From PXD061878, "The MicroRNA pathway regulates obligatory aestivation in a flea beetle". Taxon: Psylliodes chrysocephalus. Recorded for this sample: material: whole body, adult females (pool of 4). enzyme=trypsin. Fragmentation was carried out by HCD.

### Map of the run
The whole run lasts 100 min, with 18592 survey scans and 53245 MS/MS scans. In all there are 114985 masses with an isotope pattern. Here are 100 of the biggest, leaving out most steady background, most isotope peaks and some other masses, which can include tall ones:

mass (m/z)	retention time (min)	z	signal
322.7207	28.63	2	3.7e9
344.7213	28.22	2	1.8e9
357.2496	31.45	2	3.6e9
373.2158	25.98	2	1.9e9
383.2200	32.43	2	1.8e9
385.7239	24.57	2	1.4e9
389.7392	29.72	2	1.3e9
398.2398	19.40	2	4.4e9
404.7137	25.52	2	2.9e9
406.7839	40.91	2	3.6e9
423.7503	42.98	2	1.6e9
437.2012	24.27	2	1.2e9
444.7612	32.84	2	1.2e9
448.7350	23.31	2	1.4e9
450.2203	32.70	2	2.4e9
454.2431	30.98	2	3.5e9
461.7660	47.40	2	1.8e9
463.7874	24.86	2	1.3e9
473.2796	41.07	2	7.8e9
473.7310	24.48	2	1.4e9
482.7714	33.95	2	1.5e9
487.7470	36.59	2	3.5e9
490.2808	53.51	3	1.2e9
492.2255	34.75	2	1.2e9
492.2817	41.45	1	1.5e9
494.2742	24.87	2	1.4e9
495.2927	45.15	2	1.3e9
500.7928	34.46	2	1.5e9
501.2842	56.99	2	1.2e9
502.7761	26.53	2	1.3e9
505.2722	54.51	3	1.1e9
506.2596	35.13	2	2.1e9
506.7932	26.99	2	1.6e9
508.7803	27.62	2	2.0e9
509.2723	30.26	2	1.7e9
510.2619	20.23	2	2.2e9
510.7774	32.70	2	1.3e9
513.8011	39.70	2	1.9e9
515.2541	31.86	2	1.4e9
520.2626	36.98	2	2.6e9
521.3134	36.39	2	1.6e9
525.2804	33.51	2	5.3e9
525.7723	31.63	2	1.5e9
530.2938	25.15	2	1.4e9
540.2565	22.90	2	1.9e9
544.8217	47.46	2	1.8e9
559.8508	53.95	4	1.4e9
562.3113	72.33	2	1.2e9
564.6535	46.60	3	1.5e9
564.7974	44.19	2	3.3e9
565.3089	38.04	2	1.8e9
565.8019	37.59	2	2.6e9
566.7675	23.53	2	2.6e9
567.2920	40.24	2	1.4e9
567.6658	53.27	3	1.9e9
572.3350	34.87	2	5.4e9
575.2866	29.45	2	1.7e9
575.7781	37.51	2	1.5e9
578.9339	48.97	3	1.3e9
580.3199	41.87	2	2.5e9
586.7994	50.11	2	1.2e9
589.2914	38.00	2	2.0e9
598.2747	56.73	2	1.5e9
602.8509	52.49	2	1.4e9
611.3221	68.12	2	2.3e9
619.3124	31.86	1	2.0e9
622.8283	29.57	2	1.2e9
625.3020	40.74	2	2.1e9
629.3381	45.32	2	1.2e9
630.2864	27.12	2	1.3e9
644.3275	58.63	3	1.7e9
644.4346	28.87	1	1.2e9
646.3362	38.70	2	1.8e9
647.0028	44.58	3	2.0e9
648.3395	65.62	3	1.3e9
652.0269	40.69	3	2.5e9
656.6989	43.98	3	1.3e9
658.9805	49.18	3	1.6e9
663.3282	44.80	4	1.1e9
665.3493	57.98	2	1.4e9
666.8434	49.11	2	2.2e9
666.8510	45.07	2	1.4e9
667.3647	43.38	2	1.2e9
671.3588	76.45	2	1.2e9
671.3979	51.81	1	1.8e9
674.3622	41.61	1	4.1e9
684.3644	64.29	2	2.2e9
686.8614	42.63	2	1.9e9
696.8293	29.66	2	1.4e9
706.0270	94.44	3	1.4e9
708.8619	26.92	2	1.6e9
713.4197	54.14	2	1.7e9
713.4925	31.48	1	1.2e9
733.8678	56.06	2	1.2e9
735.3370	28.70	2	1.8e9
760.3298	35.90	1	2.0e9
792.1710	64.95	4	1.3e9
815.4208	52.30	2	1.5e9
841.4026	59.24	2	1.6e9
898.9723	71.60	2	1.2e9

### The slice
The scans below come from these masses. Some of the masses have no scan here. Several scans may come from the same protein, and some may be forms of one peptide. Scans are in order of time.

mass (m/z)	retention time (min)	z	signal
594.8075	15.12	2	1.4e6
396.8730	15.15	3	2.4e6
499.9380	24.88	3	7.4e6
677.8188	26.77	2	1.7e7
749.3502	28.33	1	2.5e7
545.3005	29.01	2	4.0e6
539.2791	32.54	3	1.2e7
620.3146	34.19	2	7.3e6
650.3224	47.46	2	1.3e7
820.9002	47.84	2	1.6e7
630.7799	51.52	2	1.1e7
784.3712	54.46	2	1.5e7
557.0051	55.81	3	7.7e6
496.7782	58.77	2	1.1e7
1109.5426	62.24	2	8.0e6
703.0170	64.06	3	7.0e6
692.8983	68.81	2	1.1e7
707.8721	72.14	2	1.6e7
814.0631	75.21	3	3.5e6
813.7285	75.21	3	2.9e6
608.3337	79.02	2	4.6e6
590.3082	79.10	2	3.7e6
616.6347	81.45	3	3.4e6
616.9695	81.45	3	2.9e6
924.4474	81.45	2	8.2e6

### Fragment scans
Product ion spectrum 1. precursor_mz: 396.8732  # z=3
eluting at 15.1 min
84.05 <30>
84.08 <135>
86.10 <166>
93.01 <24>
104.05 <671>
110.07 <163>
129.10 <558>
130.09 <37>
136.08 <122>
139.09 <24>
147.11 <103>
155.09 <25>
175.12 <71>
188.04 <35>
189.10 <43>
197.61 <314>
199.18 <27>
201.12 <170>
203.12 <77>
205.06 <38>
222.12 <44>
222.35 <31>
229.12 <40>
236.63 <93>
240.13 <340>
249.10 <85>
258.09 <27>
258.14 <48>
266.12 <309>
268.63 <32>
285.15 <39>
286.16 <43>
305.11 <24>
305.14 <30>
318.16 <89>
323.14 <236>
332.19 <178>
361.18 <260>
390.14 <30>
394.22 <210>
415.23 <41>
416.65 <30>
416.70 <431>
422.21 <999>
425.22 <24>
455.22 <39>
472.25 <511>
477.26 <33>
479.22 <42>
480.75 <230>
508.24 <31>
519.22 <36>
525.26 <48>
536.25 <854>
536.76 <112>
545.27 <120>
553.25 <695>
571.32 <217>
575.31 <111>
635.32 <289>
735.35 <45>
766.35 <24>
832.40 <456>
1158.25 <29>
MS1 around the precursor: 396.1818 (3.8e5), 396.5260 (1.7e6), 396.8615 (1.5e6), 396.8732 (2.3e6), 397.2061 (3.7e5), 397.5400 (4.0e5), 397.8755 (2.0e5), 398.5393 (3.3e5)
Best candidate: VEKPC[Carbamidomethyl]TIGER
Certainty: very high
Marked peaks: {"175.12": "y1", "361.18": "y3", "575.31": "y5", "735.35": "y6", "832.40": "y7", "416.70": "y7^2", "480.75": "y8^2", "545.27": "y9^2", "229.12": "b2", "536.76": "y9-NH3^2", "201.12": "a2", "84.05": "imm E-H2O", "84.08": "imm K-NH3", "86.10": "imm L/I"}

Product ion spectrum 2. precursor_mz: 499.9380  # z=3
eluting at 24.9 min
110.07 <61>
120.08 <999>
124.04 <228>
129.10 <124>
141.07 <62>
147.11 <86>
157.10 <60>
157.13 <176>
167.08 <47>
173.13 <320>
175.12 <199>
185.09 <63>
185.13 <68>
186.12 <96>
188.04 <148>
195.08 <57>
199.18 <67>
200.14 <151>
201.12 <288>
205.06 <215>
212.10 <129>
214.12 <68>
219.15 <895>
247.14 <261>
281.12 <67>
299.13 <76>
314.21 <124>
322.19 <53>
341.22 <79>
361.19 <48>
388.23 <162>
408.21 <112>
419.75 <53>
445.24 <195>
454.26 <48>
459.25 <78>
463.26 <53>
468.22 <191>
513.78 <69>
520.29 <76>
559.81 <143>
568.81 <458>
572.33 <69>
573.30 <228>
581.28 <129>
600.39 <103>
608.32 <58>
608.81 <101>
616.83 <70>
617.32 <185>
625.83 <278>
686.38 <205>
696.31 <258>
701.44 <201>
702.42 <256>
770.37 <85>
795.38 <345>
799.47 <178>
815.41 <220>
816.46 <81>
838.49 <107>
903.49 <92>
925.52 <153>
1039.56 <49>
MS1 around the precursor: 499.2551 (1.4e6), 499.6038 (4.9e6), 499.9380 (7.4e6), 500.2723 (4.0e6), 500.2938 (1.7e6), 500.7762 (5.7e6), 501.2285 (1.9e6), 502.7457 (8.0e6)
Best candidate: FVNPNSHTVIGGVR at M+1
Certainty: very high
Marked peaks: {"175.12": "y1", "388.23": "y4", "600.39": "y6", "838.49": "y8", "419.75": "y8^2", "925.52": "y9", "463.26": "y9^2", "1039.56": "y10", "520.29": "y10^2", "568.81": "y11^2", "625.83": "y12^2", "247.14": "b2", "361.19": "b3", "454.26": "y9-H2O^2", "559.81": "y11-H2O^2", "616.83": "y12-H2O^2", "617.32": "y12-NH3^2", "219.15": "a2", "129.10": "internal GV-CO", "157.10": "internal GV", "173.13": "internal TV-CO", "186.12": "internal VN-CO", "201.12": "internal TV", "212.10": "internal NP", "214.12": "internal VN", "281.12": "internal PNS-H2O", "299.13": "internal PNS", "314.21": "internal TVI", "110.07": "imm H", "120.08": "imm F"}

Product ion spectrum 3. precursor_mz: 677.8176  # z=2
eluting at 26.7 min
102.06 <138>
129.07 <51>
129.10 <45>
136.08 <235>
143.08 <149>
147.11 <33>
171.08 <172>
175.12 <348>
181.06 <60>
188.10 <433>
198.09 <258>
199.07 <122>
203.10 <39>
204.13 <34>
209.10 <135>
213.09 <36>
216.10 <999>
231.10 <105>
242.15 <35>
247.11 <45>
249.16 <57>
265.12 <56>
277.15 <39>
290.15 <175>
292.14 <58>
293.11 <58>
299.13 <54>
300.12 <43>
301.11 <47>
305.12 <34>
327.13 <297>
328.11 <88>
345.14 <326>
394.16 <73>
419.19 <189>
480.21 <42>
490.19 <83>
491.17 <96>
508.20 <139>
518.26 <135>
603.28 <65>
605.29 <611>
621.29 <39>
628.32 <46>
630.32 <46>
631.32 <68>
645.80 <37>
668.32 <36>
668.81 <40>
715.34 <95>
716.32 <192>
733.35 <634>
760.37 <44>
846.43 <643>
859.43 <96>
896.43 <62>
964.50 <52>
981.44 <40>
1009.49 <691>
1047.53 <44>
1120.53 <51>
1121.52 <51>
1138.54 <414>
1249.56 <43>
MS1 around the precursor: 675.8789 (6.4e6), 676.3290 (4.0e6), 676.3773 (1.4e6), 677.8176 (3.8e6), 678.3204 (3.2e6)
Best candidate: unassigned
Seems to contain ions of: NTEYLQSVEDR [z=2] - y1 175.12, b2 216.10, y2 290.15, b3 345.14, y3 419.19, b4 508.20, y4 518.26, y5 605.29, b5 621.29, y6 733.35, y7 846.43, y8 1009.49, y9 1138.54

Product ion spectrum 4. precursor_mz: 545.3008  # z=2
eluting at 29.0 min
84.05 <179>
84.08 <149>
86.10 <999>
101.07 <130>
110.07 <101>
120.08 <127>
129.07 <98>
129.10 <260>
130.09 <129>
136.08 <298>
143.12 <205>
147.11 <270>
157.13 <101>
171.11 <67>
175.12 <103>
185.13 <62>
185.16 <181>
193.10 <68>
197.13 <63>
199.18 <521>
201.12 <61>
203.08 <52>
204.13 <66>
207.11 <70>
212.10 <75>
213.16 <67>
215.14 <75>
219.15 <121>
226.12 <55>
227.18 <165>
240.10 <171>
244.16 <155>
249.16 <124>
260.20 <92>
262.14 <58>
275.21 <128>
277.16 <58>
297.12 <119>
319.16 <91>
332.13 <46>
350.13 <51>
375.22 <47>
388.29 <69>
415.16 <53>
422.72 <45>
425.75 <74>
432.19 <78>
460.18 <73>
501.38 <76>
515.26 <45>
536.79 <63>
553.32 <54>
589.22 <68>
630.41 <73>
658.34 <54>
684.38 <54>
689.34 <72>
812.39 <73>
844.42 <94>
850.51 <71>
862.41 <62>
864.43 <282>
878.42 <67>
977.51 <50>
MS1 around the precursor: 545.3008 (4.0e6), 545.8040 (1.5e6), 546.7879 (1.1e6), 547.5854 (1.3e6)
Best candidate: [Gln->pyro-Glu]-QQGYELLKK
Certainty: very high
Marked peaks: {"147.11": "y1", "275.21": "y2", "388.29": "y3", "501.38": "y4", "630.41": "y5", "850.51": "y7", "425.75": "y7^2", "240.10": "b2", "297.12": "b3", "460.18": "b4", "589.22": "b5", "129.10": "y1-H2O", "130.09": "y1-NH3", "84.05": "a1", "212.10": "a2", "432.19": "a4", "536.79": "prec-NH3^2", "350.13": "internal GYE", "84.08": "imm K-NH3", "86.10": "imm L/I", "101.07": "imm Q", "136.08": "imm Y"}

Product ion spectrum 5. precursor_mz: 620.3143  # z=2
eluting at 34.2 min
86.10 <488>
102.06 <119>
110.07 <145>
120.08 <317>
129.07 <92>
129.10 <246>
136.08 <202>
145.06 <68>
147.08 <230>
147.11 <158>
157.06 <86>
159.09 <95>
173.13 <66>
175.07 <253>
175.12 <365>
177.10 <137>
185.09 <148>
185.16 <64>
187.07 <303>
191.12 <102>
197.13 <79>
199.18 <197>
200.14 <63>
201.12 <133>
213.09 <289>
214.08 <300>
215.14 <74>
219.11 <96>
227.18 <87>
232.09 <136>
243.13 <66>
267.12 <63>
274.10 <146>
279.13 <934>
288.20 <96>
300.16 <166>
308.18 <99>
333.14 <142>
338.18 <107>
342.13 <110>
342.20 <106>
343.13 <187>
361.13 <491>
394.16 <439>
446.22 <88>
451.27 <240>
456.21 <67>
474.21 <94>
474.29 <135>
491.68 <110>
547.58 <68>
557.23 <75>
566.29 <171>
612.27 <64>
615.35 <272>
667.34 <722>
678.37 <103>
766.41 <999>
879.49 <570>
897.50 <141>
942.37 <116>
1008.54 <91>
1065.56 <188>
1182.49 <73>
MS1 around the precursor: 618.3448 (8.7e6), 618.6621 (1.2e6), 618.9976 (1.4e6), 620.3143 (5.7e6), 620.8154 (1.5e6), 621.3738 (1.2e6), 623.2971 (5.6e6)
Best candidate: SSGEIVTDIYR
Certainty: very high
Marked peaks: {"175.12": "y1", "338.18": "y2", "451.27": "y3", "566.29": "y4", "667.34": "y5", "766.41": "y6", "879.49": "y7", "1008.54": "y8", "1065.56": "y9", "175.07": "b2", "232.09": "b3", "361.13": "b4", "157.06": "b2-H2O", "214.08": "b3-H2O", "343.13": "b4-H2O", "456.21": "b5-H2O", "147.08": "a2", "333.14": "a4", "145.06": "internal SG", "173.13": "internal VT-CO", "187.07": "internal GE", "201.12": "internal VT", "215.14": "internal EI-CO", "243.13": "internal EI", "274.10": "internal SGE", "300.16": "internal GEI", "342.20": "internal EIV", "86.10": "imm L/I", "102.06": "imm E", "136.08": "imm Y"}

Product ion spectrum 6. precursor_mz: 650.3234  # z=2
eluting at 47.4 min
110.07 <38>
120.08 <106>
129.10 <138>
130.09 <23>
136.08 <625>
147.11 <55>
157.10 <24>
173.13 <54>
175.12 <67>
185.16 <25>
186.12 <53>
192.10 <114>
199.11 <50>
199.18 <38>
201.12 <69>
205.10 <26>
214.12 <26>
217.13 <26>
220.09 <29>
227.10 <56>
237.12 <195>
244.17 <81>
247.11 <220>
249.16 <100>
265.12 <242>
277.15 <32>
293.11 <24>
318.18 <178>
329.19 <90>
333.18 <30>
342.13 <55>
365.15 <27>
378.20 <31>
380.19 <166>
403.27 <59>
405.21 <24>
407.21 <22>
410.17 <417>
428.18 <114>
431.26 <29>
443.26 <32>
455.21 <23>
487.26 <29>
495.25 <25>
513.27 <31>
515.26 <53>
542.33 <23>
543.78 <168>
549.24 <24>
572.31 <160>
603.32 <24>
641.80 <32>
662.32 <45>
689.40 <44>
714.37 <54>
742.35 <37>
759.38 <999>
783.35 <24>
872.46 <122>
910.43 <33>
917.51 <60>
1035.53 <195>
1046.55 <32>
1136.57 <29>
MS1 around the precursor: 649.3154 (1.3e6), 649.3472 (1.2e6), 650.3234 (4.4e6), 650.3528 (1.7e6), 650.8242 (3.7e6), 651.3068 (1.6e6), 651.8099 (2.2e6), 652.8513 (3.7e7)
Best candidate: YTYLPFGEGPR
Certainty: very high
Marked peaks: {"175.12": "y1", "329.19": "y3", "515.26": "y5", "662.32": "y6", "759.38": "y7", "380.19": "y7^2", "872.46": "y8", "1035.53": "y9", "1136.57": "y10", "265.12": "b2", "428.18": "b3", "742.35": "y7-NH3", "247.11": "b2-H2O", "410.17": "b3-H2O", "237.12": "a2", "641.80": "prec-NH3^2", "205.10": "internal FG", "249.16": "internal YL-CO", "277.15": "internal YL", "378.20": "internal TYL", "120.08": "imm F", "136.08": "imm Y"}

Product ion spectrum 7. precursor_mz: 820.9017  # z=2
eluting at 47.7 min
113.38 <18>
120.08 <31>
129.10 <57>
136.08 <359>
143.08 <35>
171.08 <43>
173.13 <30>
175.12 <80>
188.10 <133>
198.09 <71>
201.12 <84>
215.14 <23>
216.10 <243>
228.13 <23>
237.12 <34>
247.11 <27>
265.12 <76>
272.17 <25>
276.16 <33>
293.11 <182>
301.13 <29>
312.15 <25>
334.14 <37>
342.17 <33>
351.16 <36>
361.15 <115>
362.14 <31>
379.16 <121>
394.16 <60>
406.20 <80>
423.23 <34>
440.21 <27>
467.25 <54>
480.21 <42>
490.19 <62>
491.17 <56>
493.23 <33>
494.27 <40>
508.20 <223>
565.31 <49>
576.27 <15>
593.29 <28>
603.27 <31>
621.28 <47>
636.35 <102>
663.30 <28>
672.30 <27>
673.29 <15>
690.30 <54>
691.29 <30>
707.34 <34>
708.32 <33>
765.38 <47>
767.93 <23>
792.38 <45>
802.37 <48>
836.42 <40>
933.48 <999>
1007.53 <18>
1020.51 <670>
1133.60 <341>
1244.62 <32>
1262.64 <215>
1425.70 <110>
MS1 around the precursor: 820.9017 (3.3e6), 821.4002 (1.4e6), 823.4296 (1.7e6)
Best candidate: NTYELSPAEAAAFTR
Certainty: very high
Marked peaks: {"175.12": "y1", "276.16": "y2", "423.23": "y3", "494.27": "y4", "565.31": "y5", "636.35": "y6", "765.38": "y7", "836.42": "y8", "933.48": "y9", "467.25": "y9^2", "1020.51": "y10", "1133.60": "y11", "1262.64": "y12", "1425.70": "y13", "216.10": "b2", "379.16": "b3", "508.20": "b4", "621.28": "b5", "708.32": "b6", "1244.62": "y12-H2O", "198.09": "b2-H2O", "361.15": "b3-H2O", "362.14": "b3-NH3", "490.19": "b4-H2O", "491.17": "b4-NH3", "603.27": "b5-H2O", "690.30": "b6-H2O", "691.29": "b6-NH3", "188.10": "a2", "351.16": "a3", "480.21": "a4", "593.29": "a5", "143.08": "internal AA", "173.13": "internal LS-CO", "201.12": "internal LS", "237.12": "internal TY-CO", "247.11": "internal TY-H2O", "265.12": "internal TY", "293.11": "internal YE", "394.16": "internal TYE", "406.20": "internal YEL", "440.21": "internal PAEAA", "120.08": "imm F", "136.08": "imm Y"}

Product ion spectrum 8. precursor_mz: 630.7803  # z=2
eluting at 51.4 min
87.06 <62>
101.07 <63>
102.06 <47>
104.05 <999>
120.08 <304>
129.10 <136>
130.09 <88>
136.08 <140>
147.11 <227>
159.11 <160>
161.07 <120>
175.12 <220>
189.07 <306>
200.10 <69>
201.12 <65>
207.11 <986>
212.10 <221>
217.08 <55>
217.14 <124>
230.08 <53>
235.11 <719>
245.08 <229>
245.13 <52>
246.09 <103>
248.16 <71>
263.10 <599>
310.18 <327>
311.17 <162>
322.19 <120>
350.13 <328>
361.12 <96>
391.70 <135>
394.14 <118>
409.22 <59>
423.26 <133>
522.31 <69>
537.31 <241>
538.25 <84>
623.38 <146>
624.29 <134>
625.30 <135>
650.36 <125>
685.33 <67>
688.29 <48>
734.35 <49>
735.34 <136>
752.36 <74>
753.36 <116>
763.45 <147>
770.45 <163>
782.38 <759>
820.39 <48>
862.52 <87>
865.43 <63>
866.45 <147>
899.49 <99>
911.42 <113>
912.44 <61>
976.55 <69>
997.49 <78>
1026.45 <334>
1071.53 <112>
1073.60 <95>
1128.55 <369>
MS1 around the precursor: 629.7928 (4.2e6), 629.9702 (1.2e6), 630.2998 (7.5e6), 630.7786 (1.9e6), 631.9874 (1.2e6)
Best candidate: SFDEPFSEFR
Certainty: very high
Marked peaks: {"175.12": "y1", "322.19": "y2", "685.33": "y5", "782.38": "y6", "391.70": "y6^2", "911.42": "y7", "1026.45": "y8", "235.11": "b2", "350.13": "b3", "207.11": "a2", "102.06": "imm E", "120.08": "imm F"}
Apparently also in the isolation window: MGGDEFSLIYK [z=2] - y1 147.11, b2 189.07, b3 246.09, y2 310.18, b4 361.12, y3 423.26, y5 623.38, y6 770.45, y7 899.49, y10 1128.55

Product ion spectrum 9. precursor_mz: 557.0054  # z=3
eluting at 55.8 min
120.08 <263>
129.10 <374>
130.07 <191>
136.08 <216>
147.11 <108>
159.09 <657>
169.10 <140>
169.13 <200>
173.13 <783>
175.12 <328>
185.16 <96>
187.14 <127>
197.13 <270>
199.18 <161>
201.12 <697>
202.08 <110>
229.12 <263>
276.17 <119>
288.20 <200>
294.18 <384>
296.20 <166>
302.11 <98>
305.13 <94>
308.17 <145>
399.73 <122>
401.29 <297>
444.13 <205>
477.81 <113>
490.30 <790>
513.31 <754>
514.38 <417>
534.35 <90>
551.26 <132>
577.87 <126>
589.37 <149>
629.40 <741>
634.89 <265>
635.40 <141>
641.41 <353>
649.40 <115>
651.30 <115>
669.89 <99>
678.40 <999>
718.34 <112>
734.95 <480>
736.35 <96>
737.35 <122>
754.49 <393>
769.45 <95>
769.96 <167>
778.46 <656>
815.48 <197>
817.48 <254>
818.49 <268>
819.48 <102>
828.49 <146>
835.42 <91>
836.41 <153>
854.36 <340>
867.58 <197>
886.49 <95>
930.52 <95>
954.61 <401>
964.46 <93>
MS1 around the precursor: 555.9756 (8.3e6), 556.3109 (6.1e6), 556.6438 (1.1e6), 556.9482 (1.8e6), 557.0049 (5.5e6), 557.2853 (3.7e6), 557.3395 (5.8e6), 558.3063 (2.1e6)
Best candidate: LSLSNSLSILKPLQR
Certainty: very high
Marked peaks: {"175.12": "y1", "513.31": "y4", "641.41": "y5", "754.49": "y6", "867.58": "y7", "954.61": "y8", "477.81": "y8^2", "534.35": "y9^2", "577.87": "y10^2", "634.89": "y11^2", "678.40": "y12^2", "734.95": "y13^2", "778.46": "y14^2", "201.12": "b2", "669.89": "y12-NH3^2", "769.45": "y14-H2O^2", "296.20": "b3-H2O", "173.13": "a2", "202.08": "internal SN", "769.96": "y14-H2O^2 M+1"}
Apparently also in the isolation window: FKEETTIDLVPVFK [z=3] - y1 147.11, b2 276.17, y2 294.18, y4 490.30, y5 589.37, b6 736.35, y7 817.48, b8 964.46

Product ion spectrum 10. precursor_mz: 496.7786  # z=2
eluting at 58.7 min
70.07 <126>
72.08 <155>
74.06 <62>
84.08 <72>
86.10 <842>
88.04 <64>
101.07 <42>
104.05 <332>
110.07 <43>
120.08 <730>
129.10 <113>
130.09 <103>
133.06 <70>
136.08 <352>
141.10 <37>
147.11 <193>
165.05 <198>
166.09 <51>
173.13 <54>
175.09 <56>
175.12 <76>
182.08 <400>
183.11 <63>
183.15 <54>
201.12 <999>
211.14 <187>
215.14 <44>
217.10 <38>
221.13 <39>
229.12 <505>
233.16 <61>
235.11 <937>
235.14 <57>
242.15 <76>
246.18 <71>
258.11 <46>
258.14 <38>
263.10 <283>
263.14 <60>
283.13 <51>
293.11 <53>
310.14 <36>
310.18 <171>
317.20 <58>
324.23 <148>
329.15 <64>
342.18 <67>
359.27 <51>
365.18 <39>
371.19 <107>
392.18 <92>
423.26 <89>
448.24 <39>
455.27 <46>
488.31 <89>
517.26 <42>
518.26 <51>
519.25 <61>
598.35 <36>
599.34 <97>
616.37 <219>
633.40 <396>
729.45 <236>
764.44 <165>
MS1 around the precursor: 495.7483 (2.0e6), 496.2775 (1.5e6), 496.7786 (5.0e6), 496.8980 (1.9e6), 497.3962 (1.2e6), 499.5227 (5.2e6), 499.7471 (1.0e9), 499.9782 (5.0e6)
Best candidate: DLMPLIYK
Certainty: high
Marked peaks: {"147.11": "y1", "310.18": "y2", "423.26": "y3", "633.40": "y5", "317.20": "y5^2", "764.44": "y6", "229.12": "b2", "129.10": "y1-H2O", "130.09": "y1-NH3", "616.37": "y5-NH3", "88.04": "a1", "201.12": "a2", "183.15": "internal PL-CO", "211.14": "internal PL", "324.23": "internal PLI", "342.18": "internal LMP", "455.27": "internal LMPL", "70.07": "imm P", "84.08": "imm K-NH3", "86.10": "imm L/I", "104.05": "imm M", "136.08": "imm Y"}

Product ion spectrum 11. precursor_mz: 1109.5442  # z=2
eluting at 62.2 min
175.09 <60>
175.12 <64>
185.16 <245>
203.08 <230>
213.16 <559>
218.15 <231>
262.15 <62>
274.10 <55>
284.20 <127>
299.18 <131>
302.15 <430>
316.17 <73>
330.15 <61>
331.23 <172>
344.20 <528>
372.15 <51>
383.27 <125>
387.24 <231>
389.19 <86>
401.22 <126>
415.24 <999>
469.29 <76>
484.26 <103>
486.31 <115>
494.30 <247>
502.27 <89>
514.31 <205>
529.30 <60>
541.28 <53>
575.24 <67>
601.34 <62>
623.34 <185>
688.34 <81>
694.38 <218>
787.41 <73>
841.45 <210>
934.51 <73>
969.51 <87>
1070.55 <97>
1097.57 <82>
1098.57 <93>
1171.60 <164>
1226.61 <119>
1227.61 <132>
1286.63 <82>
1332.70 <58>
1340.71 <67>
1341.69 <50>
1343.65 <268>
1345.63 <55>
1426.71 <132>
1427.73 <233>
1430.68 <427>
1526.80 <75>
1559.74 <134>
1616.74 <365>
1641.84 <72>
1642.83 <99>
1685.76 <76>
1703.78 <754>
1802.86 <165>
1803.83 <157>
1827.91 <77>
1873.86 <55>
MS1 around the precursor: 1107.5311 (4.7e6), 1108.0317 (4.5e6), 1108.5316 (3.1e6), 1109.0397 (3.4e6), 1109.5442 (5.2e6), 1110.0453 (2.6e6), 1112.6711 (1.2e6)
Best candidate: LVMAVSGESGDTTQFAEYIAK at M+1
Certainty: very high
Marked peaks: {"218.15": "y2", "331.23": "y3", "494.30": "y4", "623.34": "y5", "694.38": "y6", "841.45": "y7", "969.51": "y8", "1070.55": "y9", "1171.60": "y10", "1286.63": "y11", "1343.65": "y12", "1430.68": "y13", "1559.74": "y14", "1616.74": "y15", "1703.78": "y16", "1802.86": "y17", "1873.86": "y18", "213.16": "b2", "344.20": "b3", "415.24": "b4", "514.31": "b5", "601.34": "b6", "787.41": "b8", "1685.76": "y16-H2O", "185.16": "a2", "387.24": "a4", "486.31": "a5", "175.09": "internal MA-CO", "203.08": "internal MA", "274.10": "internal SGE", "302.15": "internal VMA", "389.19": "internal MAVS", "401.22": "internal VMAV"}

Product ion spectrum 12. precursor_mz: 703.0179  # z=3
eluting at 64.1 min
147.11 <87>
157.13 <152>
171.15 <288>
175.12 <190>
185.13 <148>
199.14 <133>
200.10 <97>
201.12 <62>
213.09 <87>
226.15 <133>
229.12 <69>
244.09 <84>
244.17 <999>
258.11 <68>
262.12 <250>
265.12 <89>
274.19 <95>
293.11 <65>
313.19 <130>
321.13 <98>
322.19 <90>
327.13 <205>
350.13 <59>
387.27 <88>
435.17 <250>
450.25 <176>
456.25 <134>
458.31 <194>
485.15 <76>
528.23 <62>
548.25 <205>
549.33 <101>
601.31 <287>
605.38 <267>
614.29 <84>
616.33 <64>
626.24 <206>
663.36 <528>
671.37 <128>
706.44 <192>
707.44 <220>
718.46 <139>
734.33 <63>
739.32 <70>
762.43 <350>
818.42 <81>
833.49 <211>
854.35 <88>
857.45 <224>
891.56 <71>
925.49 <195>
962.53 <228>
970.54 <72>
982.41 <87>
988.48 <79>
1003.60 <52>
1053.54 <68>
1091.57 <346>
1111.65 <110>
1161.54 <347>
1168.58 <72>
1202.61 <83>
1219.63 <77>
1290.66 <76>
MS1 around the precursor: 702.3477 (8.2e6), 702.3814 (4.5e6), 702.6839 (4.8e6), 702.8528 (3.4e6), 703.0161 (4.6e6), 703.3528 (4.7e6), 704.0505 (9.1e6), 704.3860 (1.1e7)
Best candidate: VVPDNPSDIDQYVNVQFR at M+2
Certainty: very high
Marked peaks: {"175.12": "y1", "322.19": "y2", "450.25": "y3", "663.36": "y5", "762.43": "y6", "925.49": "y7", "1053.54": "y8", "1168.58": "y9", "199.14": "b2", "171.15": "a2", "313.19": "internal VNV", "327.13": "internal PDN", "528.23": "internal PSDID", "626.24": "internal PDNPSD"}

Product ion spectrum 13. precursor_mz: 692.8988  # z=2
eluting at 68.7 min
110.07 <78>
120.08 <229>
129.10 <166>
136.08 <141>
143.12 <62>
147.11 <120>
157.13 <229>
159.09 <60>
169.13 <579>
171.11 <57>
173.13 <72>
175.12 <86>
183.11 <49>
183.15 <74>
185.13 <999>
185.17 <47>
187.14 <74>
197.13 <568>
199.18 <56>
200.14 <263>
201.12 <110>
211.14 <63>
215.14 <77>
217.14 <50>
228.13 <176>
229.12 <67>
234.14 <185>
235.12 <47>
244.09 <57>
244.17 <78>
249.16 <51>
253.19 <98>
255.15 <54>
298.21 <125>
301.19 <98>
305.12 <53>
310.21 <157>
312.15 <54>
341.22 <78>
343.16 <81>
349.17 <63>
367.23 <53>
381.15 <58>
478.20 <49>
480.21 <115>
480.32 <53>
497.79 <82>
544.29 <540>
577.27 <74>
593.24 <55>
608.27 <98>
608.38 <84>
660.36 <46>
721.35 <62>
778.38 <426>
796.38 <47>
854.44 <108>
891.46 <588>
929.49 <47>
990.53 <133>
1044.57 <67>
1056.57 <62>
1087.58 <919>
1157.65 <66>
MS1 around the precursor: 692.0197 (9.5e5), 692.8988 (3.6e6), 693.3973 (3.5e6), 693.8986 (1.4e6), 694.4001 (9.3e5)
Best candidate: IAIPVIGLQMDSK
Certainty: very high
Marked peaks: {"147.11": "y1", "234.14": "y2", "349.17": "y3", "480.21": "y4", "608.27": "y5", "721.35": "y6", "778.38": "y7", "891.46": "y8", "990.53": "y9", "1087.58": "y10", "544.29": "y10^2", "185.13": "b2", "298.21": "b3", "129.10": "y1-H2O", "157.13": "a2", "143.12": "internal IG-CO", "169.13": "internal PV-CO", "171.11": "internal IG", "183.15": "internal IP-CO", "197.13": "internal PV", "211.14": "internal IP", "310.21": "internal IPV", "367.23": "internal PVIG", "480.32": "internal PVIGL", "608.38": "internal PVIGLQ"}

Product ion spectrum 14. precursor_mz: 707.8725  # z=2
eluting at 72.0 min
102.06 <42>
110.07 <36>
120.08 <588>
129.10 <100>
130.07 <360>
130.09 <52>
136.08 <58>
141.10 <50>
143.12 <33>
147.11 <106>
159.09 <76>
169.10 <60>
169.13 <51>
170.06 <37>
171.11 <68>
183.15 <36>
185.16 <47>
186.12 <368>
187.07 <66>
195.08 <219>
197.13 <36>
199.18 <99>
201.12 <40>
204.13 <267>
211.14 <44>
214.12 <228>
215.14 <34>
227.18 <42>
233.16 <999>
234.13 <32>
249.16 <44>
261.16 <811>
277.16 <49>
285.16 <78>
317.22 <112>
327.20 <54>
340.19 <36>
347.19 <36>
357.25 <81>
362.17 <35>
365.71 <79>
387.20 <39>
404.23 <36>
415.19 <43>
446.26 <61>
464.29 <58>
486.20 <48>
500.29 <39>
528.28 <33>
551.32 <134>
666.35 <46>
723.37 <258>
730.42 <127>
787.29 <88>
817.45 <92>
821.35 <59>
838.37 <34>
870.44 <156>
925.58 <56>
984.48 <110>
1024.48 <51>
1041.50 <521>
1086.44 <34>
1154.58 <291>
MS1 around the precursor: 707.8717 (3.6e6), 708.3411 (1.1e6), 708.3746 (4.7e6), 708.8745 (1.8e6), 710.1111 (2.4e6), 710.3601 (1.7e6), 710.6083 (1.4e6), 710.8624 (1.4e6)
Best candidate: FLIGNFGDSFIGK
Certainty: very high
Marked peaks: {"147.11": "y1", "204.13": "y2", "317.22": "y3", "464.29": "y4", "551.32": "y5", "666.35": "y6", "723.37": "y7", "870.44": "y8", "984.48": "y9", "1041.50": "y10", "1154.58": "y11", "261.16": "b2", "129.10": "y1-H2O", "130.09": "y1-NH3", "186.12": "y2-H2O", "1024.48": "y10-NH3", "528.28": "b5-NH3", "233.16": "a2", "143.12": "internal IG-CO", "171.11": "internal IG", "199.18": "internal LI-CO", "227.18": "internal LI", "285.16": "internal IGN", "120.08": "imm F"}

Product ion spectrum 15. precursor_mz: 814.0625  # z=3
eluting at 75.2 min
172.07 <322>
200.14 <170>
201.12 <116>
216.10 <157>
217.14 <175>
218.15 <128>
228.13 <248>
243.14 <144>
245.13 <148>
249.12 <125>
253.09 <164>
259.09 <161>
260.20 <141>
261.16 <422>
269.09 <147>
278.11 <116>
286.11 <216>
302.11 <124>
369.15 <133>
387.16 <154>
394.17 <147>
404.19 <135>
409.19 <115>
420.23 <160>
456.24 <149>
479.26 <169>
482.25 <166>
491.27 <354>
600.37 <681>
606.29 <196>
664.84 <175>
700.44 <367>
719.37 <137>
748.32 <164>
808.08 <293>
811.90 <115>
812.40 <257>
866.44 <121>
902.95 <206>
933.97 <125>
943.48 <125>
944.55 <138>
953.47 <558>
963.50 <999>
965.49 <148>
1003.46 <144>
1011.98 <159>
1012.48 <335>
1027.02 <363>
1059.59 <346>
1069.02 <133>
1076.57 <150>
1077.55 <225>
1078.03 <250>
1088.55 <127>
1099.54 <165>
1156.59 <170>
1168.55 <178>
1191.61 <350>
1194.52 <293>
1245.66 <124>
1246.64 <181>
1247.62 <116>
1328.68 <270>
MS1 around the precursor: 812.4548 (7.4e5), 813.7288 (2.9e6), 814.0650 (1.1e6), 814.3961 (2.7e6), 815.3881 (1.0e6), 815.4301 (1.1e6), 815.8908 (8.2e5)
Best candidate: NGNTFTYEALHDLPFLDAC[Carbamidomethyl]LK at M+1
Certainty: very high
Marked peaks: {"260.20": "y2", "420.23": "y3", "491.27": "y4", "606.29": "y5", "719.37": "y6", "866.44": "y7", "963.50": "y8", "482.25": "y8^2", "1076.57": "y9", "1191.61": "y10", "1328.68": "y11", "664.84": "y11^2", "902.95": "y15^2", "953.47": "y16^2", "1027.02": "y17^2", "172.07": "b2", "286.11": "b3", "387.16": "b4", "812.40": "y14-H2O^2", "1069.02": "y18-NH3^2", "269.09": "b3-NH3", "369.15": "b4-H2O", "216.10": "internal NT", "217.14": "internal PF-CO", "245.13": "internal PF", "249.12": "internal TF", "253.09": "internal HD", "479.26": "internal LHDL"}

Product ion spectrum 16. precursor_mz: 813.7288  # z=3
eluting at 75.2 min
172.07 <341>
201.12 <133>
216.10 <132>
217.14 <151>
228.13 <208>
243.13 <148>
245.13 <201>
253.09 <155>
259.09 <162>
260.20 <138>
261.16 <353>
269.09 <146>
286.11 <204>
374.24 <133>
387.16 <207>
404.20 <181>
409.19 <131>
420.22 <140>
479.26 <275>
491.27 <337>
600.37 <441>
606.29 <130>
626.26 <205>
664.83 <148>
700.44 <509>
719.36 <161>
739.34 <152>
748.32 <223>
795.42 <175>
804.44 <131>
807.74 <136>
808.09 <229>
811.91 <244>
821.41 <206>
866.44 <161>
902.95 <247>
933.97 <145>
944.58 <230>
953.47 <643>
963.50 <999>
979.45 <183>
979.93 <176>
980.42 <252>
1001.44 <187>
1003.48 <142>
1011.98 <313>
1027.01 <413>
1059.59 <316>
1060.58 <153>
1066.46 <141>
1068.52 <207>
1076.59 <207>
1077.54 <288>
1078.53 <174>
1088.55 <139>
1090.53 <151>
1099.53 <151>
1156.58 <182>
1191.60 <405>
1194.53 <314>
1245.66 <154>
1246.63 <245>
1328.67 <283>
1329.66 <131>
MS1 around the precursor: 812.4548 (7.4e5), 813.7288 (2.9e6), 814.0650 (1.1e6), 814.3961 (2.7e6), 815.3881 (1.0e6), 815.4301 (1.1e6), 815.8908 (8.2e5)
Best candidate: NGNTFTYEALHDLPFLDAC[Carbamidomethyl]LK
Certainty: very high
Marked peaks: {"260.20": "y2", "420.22": "y3", "491.27": "y4", "606.29": "y5", "719.36": "y6", "866.44": "y7", "963.50": "y8", "1076.59": "y9", "1191.60": "y10", "1328.67": "y11", "664.83": "y11^2", "821.41": "y14^2", "902.95": "y15^2", "953.47": "y16^2", "1027.01": "y17^2", "1077.54": "y18^2", "172.07": "b2", "286.11": "b3", "387.16": "b4", "1068.52": "y18-H2O^2", "269.09": "b3-NH3", "980.42": "b9-H2O", "216.10": "internal NT", "245.13": "internal PF", "253.09": "internal HD", "479.26": "internal LHDL"}

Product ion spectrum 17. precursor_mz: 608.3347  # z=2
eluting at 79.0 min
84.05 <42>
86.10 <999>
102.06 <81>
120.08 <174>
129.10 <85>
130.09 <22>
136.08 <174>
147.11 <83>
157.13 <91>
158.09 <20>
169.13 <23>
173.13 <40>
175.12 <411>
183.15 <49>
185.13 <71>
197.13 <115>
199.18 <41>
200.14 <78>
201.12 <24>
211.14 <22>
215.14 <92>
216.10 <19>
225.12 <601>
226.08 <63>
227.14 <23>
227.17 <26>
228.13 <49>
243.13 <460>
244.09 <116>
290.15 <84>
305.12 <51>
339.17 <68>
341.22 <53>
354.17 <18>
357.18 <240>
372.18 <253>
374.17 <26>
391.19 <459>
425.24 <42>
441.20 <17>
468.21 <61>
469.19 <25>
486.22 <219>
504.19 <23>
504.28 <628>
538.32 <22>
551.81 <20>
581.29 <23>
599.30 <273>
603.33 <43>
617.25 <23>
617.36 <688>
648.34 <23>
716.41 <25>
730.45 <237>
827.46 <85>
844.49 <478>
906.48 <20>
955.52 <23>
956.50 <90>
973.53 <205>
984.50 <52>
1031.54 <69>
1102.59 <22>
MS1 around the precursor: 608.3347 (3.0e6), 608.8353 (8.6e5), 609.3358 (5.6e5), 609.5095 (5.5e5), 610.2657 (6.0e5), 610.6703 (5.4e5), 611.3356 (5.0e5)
Best candidate: [Acetyl]-SLENLLITDR
Certainty: very high
Marked peaks: {"175.12": "y1", "290.15": "y2", "391.19": "y3", "504.28": "y4", "617.36": "y5", "730.45": "y6", "844.49": "y7", "973.53": "y8", "243.13": "b2", "372.18": "b3", "486.22": "b4", "599.30": "b5", "158.09": "y1-NH3", "374.17": "y3-NH3", "827.46": "y7-NH3", "955.52": "y8-H2O", "956.50": "y8-NH3", "225.12": "b2-H2O", "354.17": "b3-H2O", "468.21": "b4-H2O", "469.19": "b4-NH3", "581.29": "b5-H2O", "102.06": "a1", "215.14": "a2", "199.18": "internal LL-CO", "200.14": "internal NL-CO", "216.10": "internal EN-CO", "226.08": "internal EN-H2O", "227.17": "internal LL", "228.13": "internal NL", "244.09": "internal EN", "339.17": "internal LEN-H2O", "341.22": "internal NLL", "357.18": "internal LEN", "84.05": "imm E-H2O", "86.10": "imm L/I"}

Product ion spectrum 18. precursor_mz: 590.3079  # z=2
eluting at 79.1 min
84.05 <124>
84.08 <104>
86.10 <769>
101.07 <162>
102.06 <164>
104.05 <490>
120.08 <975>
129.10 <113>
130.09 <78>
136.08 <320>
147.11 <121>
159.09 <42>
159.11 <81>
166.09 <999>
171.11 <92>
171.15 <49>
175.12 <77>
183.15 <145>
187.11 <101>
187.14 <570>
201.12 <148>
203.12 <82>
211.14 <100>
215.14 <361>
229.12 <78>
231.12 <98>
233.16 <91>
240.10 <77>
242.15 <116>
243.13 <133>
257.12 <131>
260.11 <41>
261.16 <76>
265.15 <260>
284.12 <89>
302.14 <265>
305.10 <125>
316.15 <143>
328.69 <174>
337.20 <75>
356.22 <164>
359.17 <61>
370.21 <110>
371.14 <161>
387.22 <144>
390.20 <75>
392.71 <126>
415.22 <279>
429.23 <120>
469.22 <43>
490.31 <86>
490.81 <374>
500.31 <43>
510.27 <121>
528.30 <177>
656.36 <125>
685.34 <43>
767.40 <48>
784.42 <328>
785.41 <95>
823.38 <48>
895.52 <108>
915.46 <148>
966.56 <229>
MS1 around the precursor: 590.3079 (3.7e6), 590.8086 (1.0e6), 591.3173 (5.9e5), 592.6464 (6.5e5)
Best candidate: VSDIIQQMVF
Certainty: very high
Marked peaks: {"166.09": "y1", "265.15": "y2", "187.11": "b2", "302.14": "b3", "415.22": "b4", "528.30": "b5", "656.36": "b6", "784.42": "b7", "915.46": "b8", "284.12": "b3-H2O", "767.40": "b7-NH3", "159.11": "a2", "387.22": "a4", "500.31": "a5", "201.12": "internal DI-CO", "203.12": "internal MV-CO", "229.12": "internal DI", "231.12": "internal MV", "242.15": "internal IQ", "257.12": "internal QQ", "260.11": "internal QM", "316.15": "internal SDI", "370.21": "internal IQQ", "429.23": "internal SDII", "84.05": "imm Q-NH3", "86.10": "imm L/I", "101.07": "imm Q", "104.05": "imm M", "120.08": "imm F"}

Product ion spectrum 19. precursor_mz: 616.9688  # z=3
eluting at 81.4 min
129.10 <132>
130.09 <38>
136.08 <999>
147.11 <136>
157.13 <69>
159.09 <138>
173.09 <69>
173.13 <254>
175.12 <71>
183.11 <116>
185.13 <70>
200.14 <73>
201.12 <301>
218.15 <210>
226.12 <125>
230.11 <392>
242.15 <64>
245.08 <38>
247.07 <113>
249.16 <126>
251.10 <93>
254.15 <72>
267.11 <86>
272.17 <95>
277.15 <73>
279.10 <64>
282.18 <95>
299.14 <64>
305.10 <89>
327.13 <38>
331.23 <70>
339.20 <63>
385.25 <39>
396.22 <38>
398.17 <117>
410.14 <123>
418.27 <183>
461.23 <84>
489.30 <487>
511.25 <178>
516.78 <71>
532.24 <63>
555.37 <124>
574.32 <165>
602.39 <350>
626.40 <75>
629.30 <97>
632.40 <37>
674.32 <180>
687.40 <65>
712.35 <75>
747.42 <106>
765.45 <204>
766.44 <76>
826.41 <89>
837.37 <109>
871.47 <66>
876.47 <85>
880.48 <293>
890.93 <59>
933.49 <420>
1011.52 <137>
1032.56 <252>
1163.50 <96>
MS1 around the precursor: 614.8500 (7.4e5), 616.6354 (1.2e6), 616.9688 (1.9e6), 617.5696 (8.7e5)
Best candidate: DGPQLYYMDYLASIAK at M+1
Certainty: very high
Marked peaks: {"147.11": "y1", "218.15": "y2", "331.23": "y3", "418.27": "y4", "489.30": "y5", "602.39": "y6", "765.45": "y7", "880.48": "y8", "1011.52": "y9", "398.17": "b4", "511.25": "b5", "674.32": "b6", "837.37": "b7", "129.10": "y1-H2O", "130.09": "y1-NH3", "200.14": "y2-H2O", "201.12": "y2-NH3", "157.13": "internal LA-CO", "185.13": "internal LA", "226.12": "internal PQ", "242.15": "internal QL", "247.07": "internal MD", "249.16": "internal LY-CO", "251.10": "internal DY-CO", "277.15": "internal LY", "279.10": "internal DY", "299.14": "internal YY-CO", "327.13": "internal YY", "339.20": "internal PQL", "396.22": "internal GPQL", "410.14": "internal YMD", "136.08": "imm Y"}

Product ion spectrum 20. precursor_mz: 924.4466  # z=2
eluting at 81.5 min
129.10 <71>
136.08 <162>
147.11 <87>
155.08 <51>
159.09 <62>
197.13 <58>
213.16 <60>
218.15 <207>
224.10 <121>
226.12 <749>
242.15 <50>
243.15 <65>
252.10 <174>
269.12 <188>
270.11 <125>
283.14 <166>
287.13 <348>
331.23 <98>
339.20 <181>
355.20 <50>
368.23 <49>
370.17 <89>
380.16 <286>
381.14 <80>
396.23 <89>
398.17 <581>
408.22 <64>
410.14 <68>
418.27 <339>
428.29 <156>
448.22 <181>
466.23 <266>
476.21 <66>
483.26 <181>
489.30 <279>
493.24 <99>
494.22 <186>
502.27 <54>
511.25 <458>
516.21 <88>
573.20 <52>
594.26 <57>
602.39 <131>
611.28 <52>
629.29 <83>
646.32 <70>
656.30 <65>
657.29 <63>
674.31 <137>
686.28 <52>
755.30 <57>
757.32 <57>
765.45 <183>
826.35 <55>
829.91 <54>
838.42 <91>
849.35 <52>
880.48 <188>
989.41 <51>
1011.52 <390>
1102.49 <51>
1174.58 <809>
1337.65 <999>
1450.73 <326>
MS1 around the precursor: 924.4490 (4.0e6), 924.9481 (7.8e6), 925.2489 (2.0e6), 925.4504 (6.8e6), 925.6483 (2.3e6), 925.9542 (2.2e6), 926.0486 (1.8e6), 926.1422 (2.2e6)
Best candidate: DGPQLYYMDYLASIAK
Certainty: very high
Marked peaks: {"147.11": "y1", "218.15": "y2", "331.23": "y3", "418.27": "y4", "489.30": "y5", "602.39": "y6", "765.45": "y7", "880.48": "y8", "1011.52": "y9", "1174.58": "y10", "1337.65": "y11", "1450.73": "y12", "838.42": "y14^2", "270.11": "b3", "398.17": "b4", "511.25": "b5", "674.31": "b6", "129.10": "y1-H2O", "829.91": "y14-NH3^2", "252.10": "b3-H2O", "380.16": "b4-H2O", "381.14": "b4-NH3", "493.24": "b5-H2O", "494.22": "b5-NH3", "656.30": "b6-H2O", "657.29": "b6-NH3", "370.17": "a4", "483.26": "a5", "646.32": "a6", "155.08": "internal GP", "226.12": "internal PQ", "242.15": "internal QL", "283.14": "internal GPQ", "339.20": "internal PQL", "396.23": "internal GPQL", "410.14": "internal YMD", "502.27": "internal PQLY", "573.20": "internal YYMD", "136.08": "imm Y"}

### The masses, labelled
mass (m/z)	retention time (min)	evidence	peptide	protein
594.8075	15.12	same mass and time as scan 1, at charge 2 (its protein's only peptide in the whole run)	VEKPC[Carbamidomethyl]TIGER	DUF4806 domain-containing protein (A0A9P0GH87) (rests on one peptide)
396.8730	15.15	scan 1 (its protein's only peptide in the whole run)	VEKPC[Carbamidomethyl]TIGER	DUF4806 domain-containing protein (A0A9P0GH87) (rests on one peptide)
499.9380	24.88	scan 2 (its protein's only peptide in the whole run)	FVNPNSHTVIGGVR at M+1	DUF4806 domain-containing protein (A0A9P0GH87) (rests on one peptide)
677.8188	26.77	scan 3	unlabelled	-
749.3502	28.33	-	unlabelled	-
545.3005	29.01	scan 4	[Gln->pyro-Glu]-QQGYELLKK	Proteasome subunit beta (A0A9P0CL60)
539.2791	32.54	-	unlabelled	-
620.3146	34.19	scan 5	SSGEIVTDIYR	Cytochrome P450 (A0A9P0GI74)
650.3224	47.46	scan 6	YTYLPFGEGPR	Cytochrome P450 (A0A9P0GI74)
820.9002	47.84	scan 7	NTYELSPAEAAAFTR	Proteasome subunit beta (A0A9P0CL60)
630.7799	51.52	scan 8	SFDEPFSEFR	Cytochrome P450 (A0A9P0GI74)
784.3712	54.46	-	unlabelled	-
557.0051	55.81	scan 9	LSLSNSLSILKPLQR	Serpin domain-containing protein (A0A9P0GN55)
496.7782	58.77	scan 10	DLMPLIYK	CRAL-TRIO domain-containing protein (A0A9P0GGD7)
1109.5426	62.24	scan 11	LVMAVSGESGDTTQFAEYIAK at M+1	Proteasome subunit beta (A0A9P0CL60)
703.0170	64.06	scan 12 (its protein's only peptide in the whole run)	VVPDNPSDIDQYVNVQFR at M+2	DUF4806 domain-containing protein (A0A9P0GH87) (rests on one peptide)
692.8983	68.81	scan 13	IAIPVIGLQMDSK	Cytochrome P450 (A0A9P0GI74)
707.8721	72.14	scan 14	FLIGNFGDSFIGK	Cytochrome P450 (A0A9P0GI74)
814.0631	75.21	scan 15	NGNTFTYEALHDLPFLDAC[Carbamidomethyl]LK at M+1	Cytochrome P450 (A0A9P0GI74)
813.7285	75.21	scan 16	NGNTFTYEALHDLPFLDAC[Carbamidomethyl]LK	Cytochrome P450 (A0A9P0GI74)
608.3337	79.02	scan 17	[Acetyl]-SLENLLITDR	CRAL-TRIO domain-containing protein (A0A9P0GGD7)
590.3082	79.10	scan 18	VSDIIQQMVF	Serpin domain-containing protein (A0A9P0GN55)
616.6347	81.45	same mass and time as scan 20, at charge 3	DGPQLYYMDYLASIAK	Proteasome subunit beta (A0A9P0CL60)
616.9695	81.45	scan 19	DGPQLYYMDYLASIAK at M+1	Proteasome subunit beta (A0A9P0CL60)
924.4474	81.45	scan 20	DGPQLYYMDYLASIAK	Proteasome subunit beta (A0A9P0CL60)

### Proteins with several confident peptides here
- Scans 1, 2 and 12: 3 peptides of DUF4806 domain-containing protein (PSYICH_LOCUS15768, A0A9P0GH87). These scans cover residues 5-36 and 96-105 of its 566 residues.
- Scans 4, 7, 11, 19 and 20: 4 peptides of Proteasome subunit beta (PSYICH_LOCUS4045, A0A9P0CL60). These scans cover residues 42-62, 71-85, 111-126 and 154-162 of its 200 residues.
- Scans 5, 6, 8, 13, 14, 15 and 16: 6 peptides of Cytochrome P450 (PSYICH_LOCUS11538, A0A9P0GI74). These scans cover residues 36-48, 50-60, 193-202, 333-353, 395-407 and 429-439 of its 497 residues.
- Scans 9 and 18: 2 peptides of Serpin domain-containing protein (PSYICH_LOCUS15427, A0A9P0GN55). These scans cover residues 327-341 and 393-402 of its 458 residues.
- Scans 10 and 17: 2 peptides of CRAL-TRIO domain-containing protein (PSYICH_LOCUS8424, A0A9P0GGD7). These scans cover residues 2-11 and 77-84 of its 304 residues.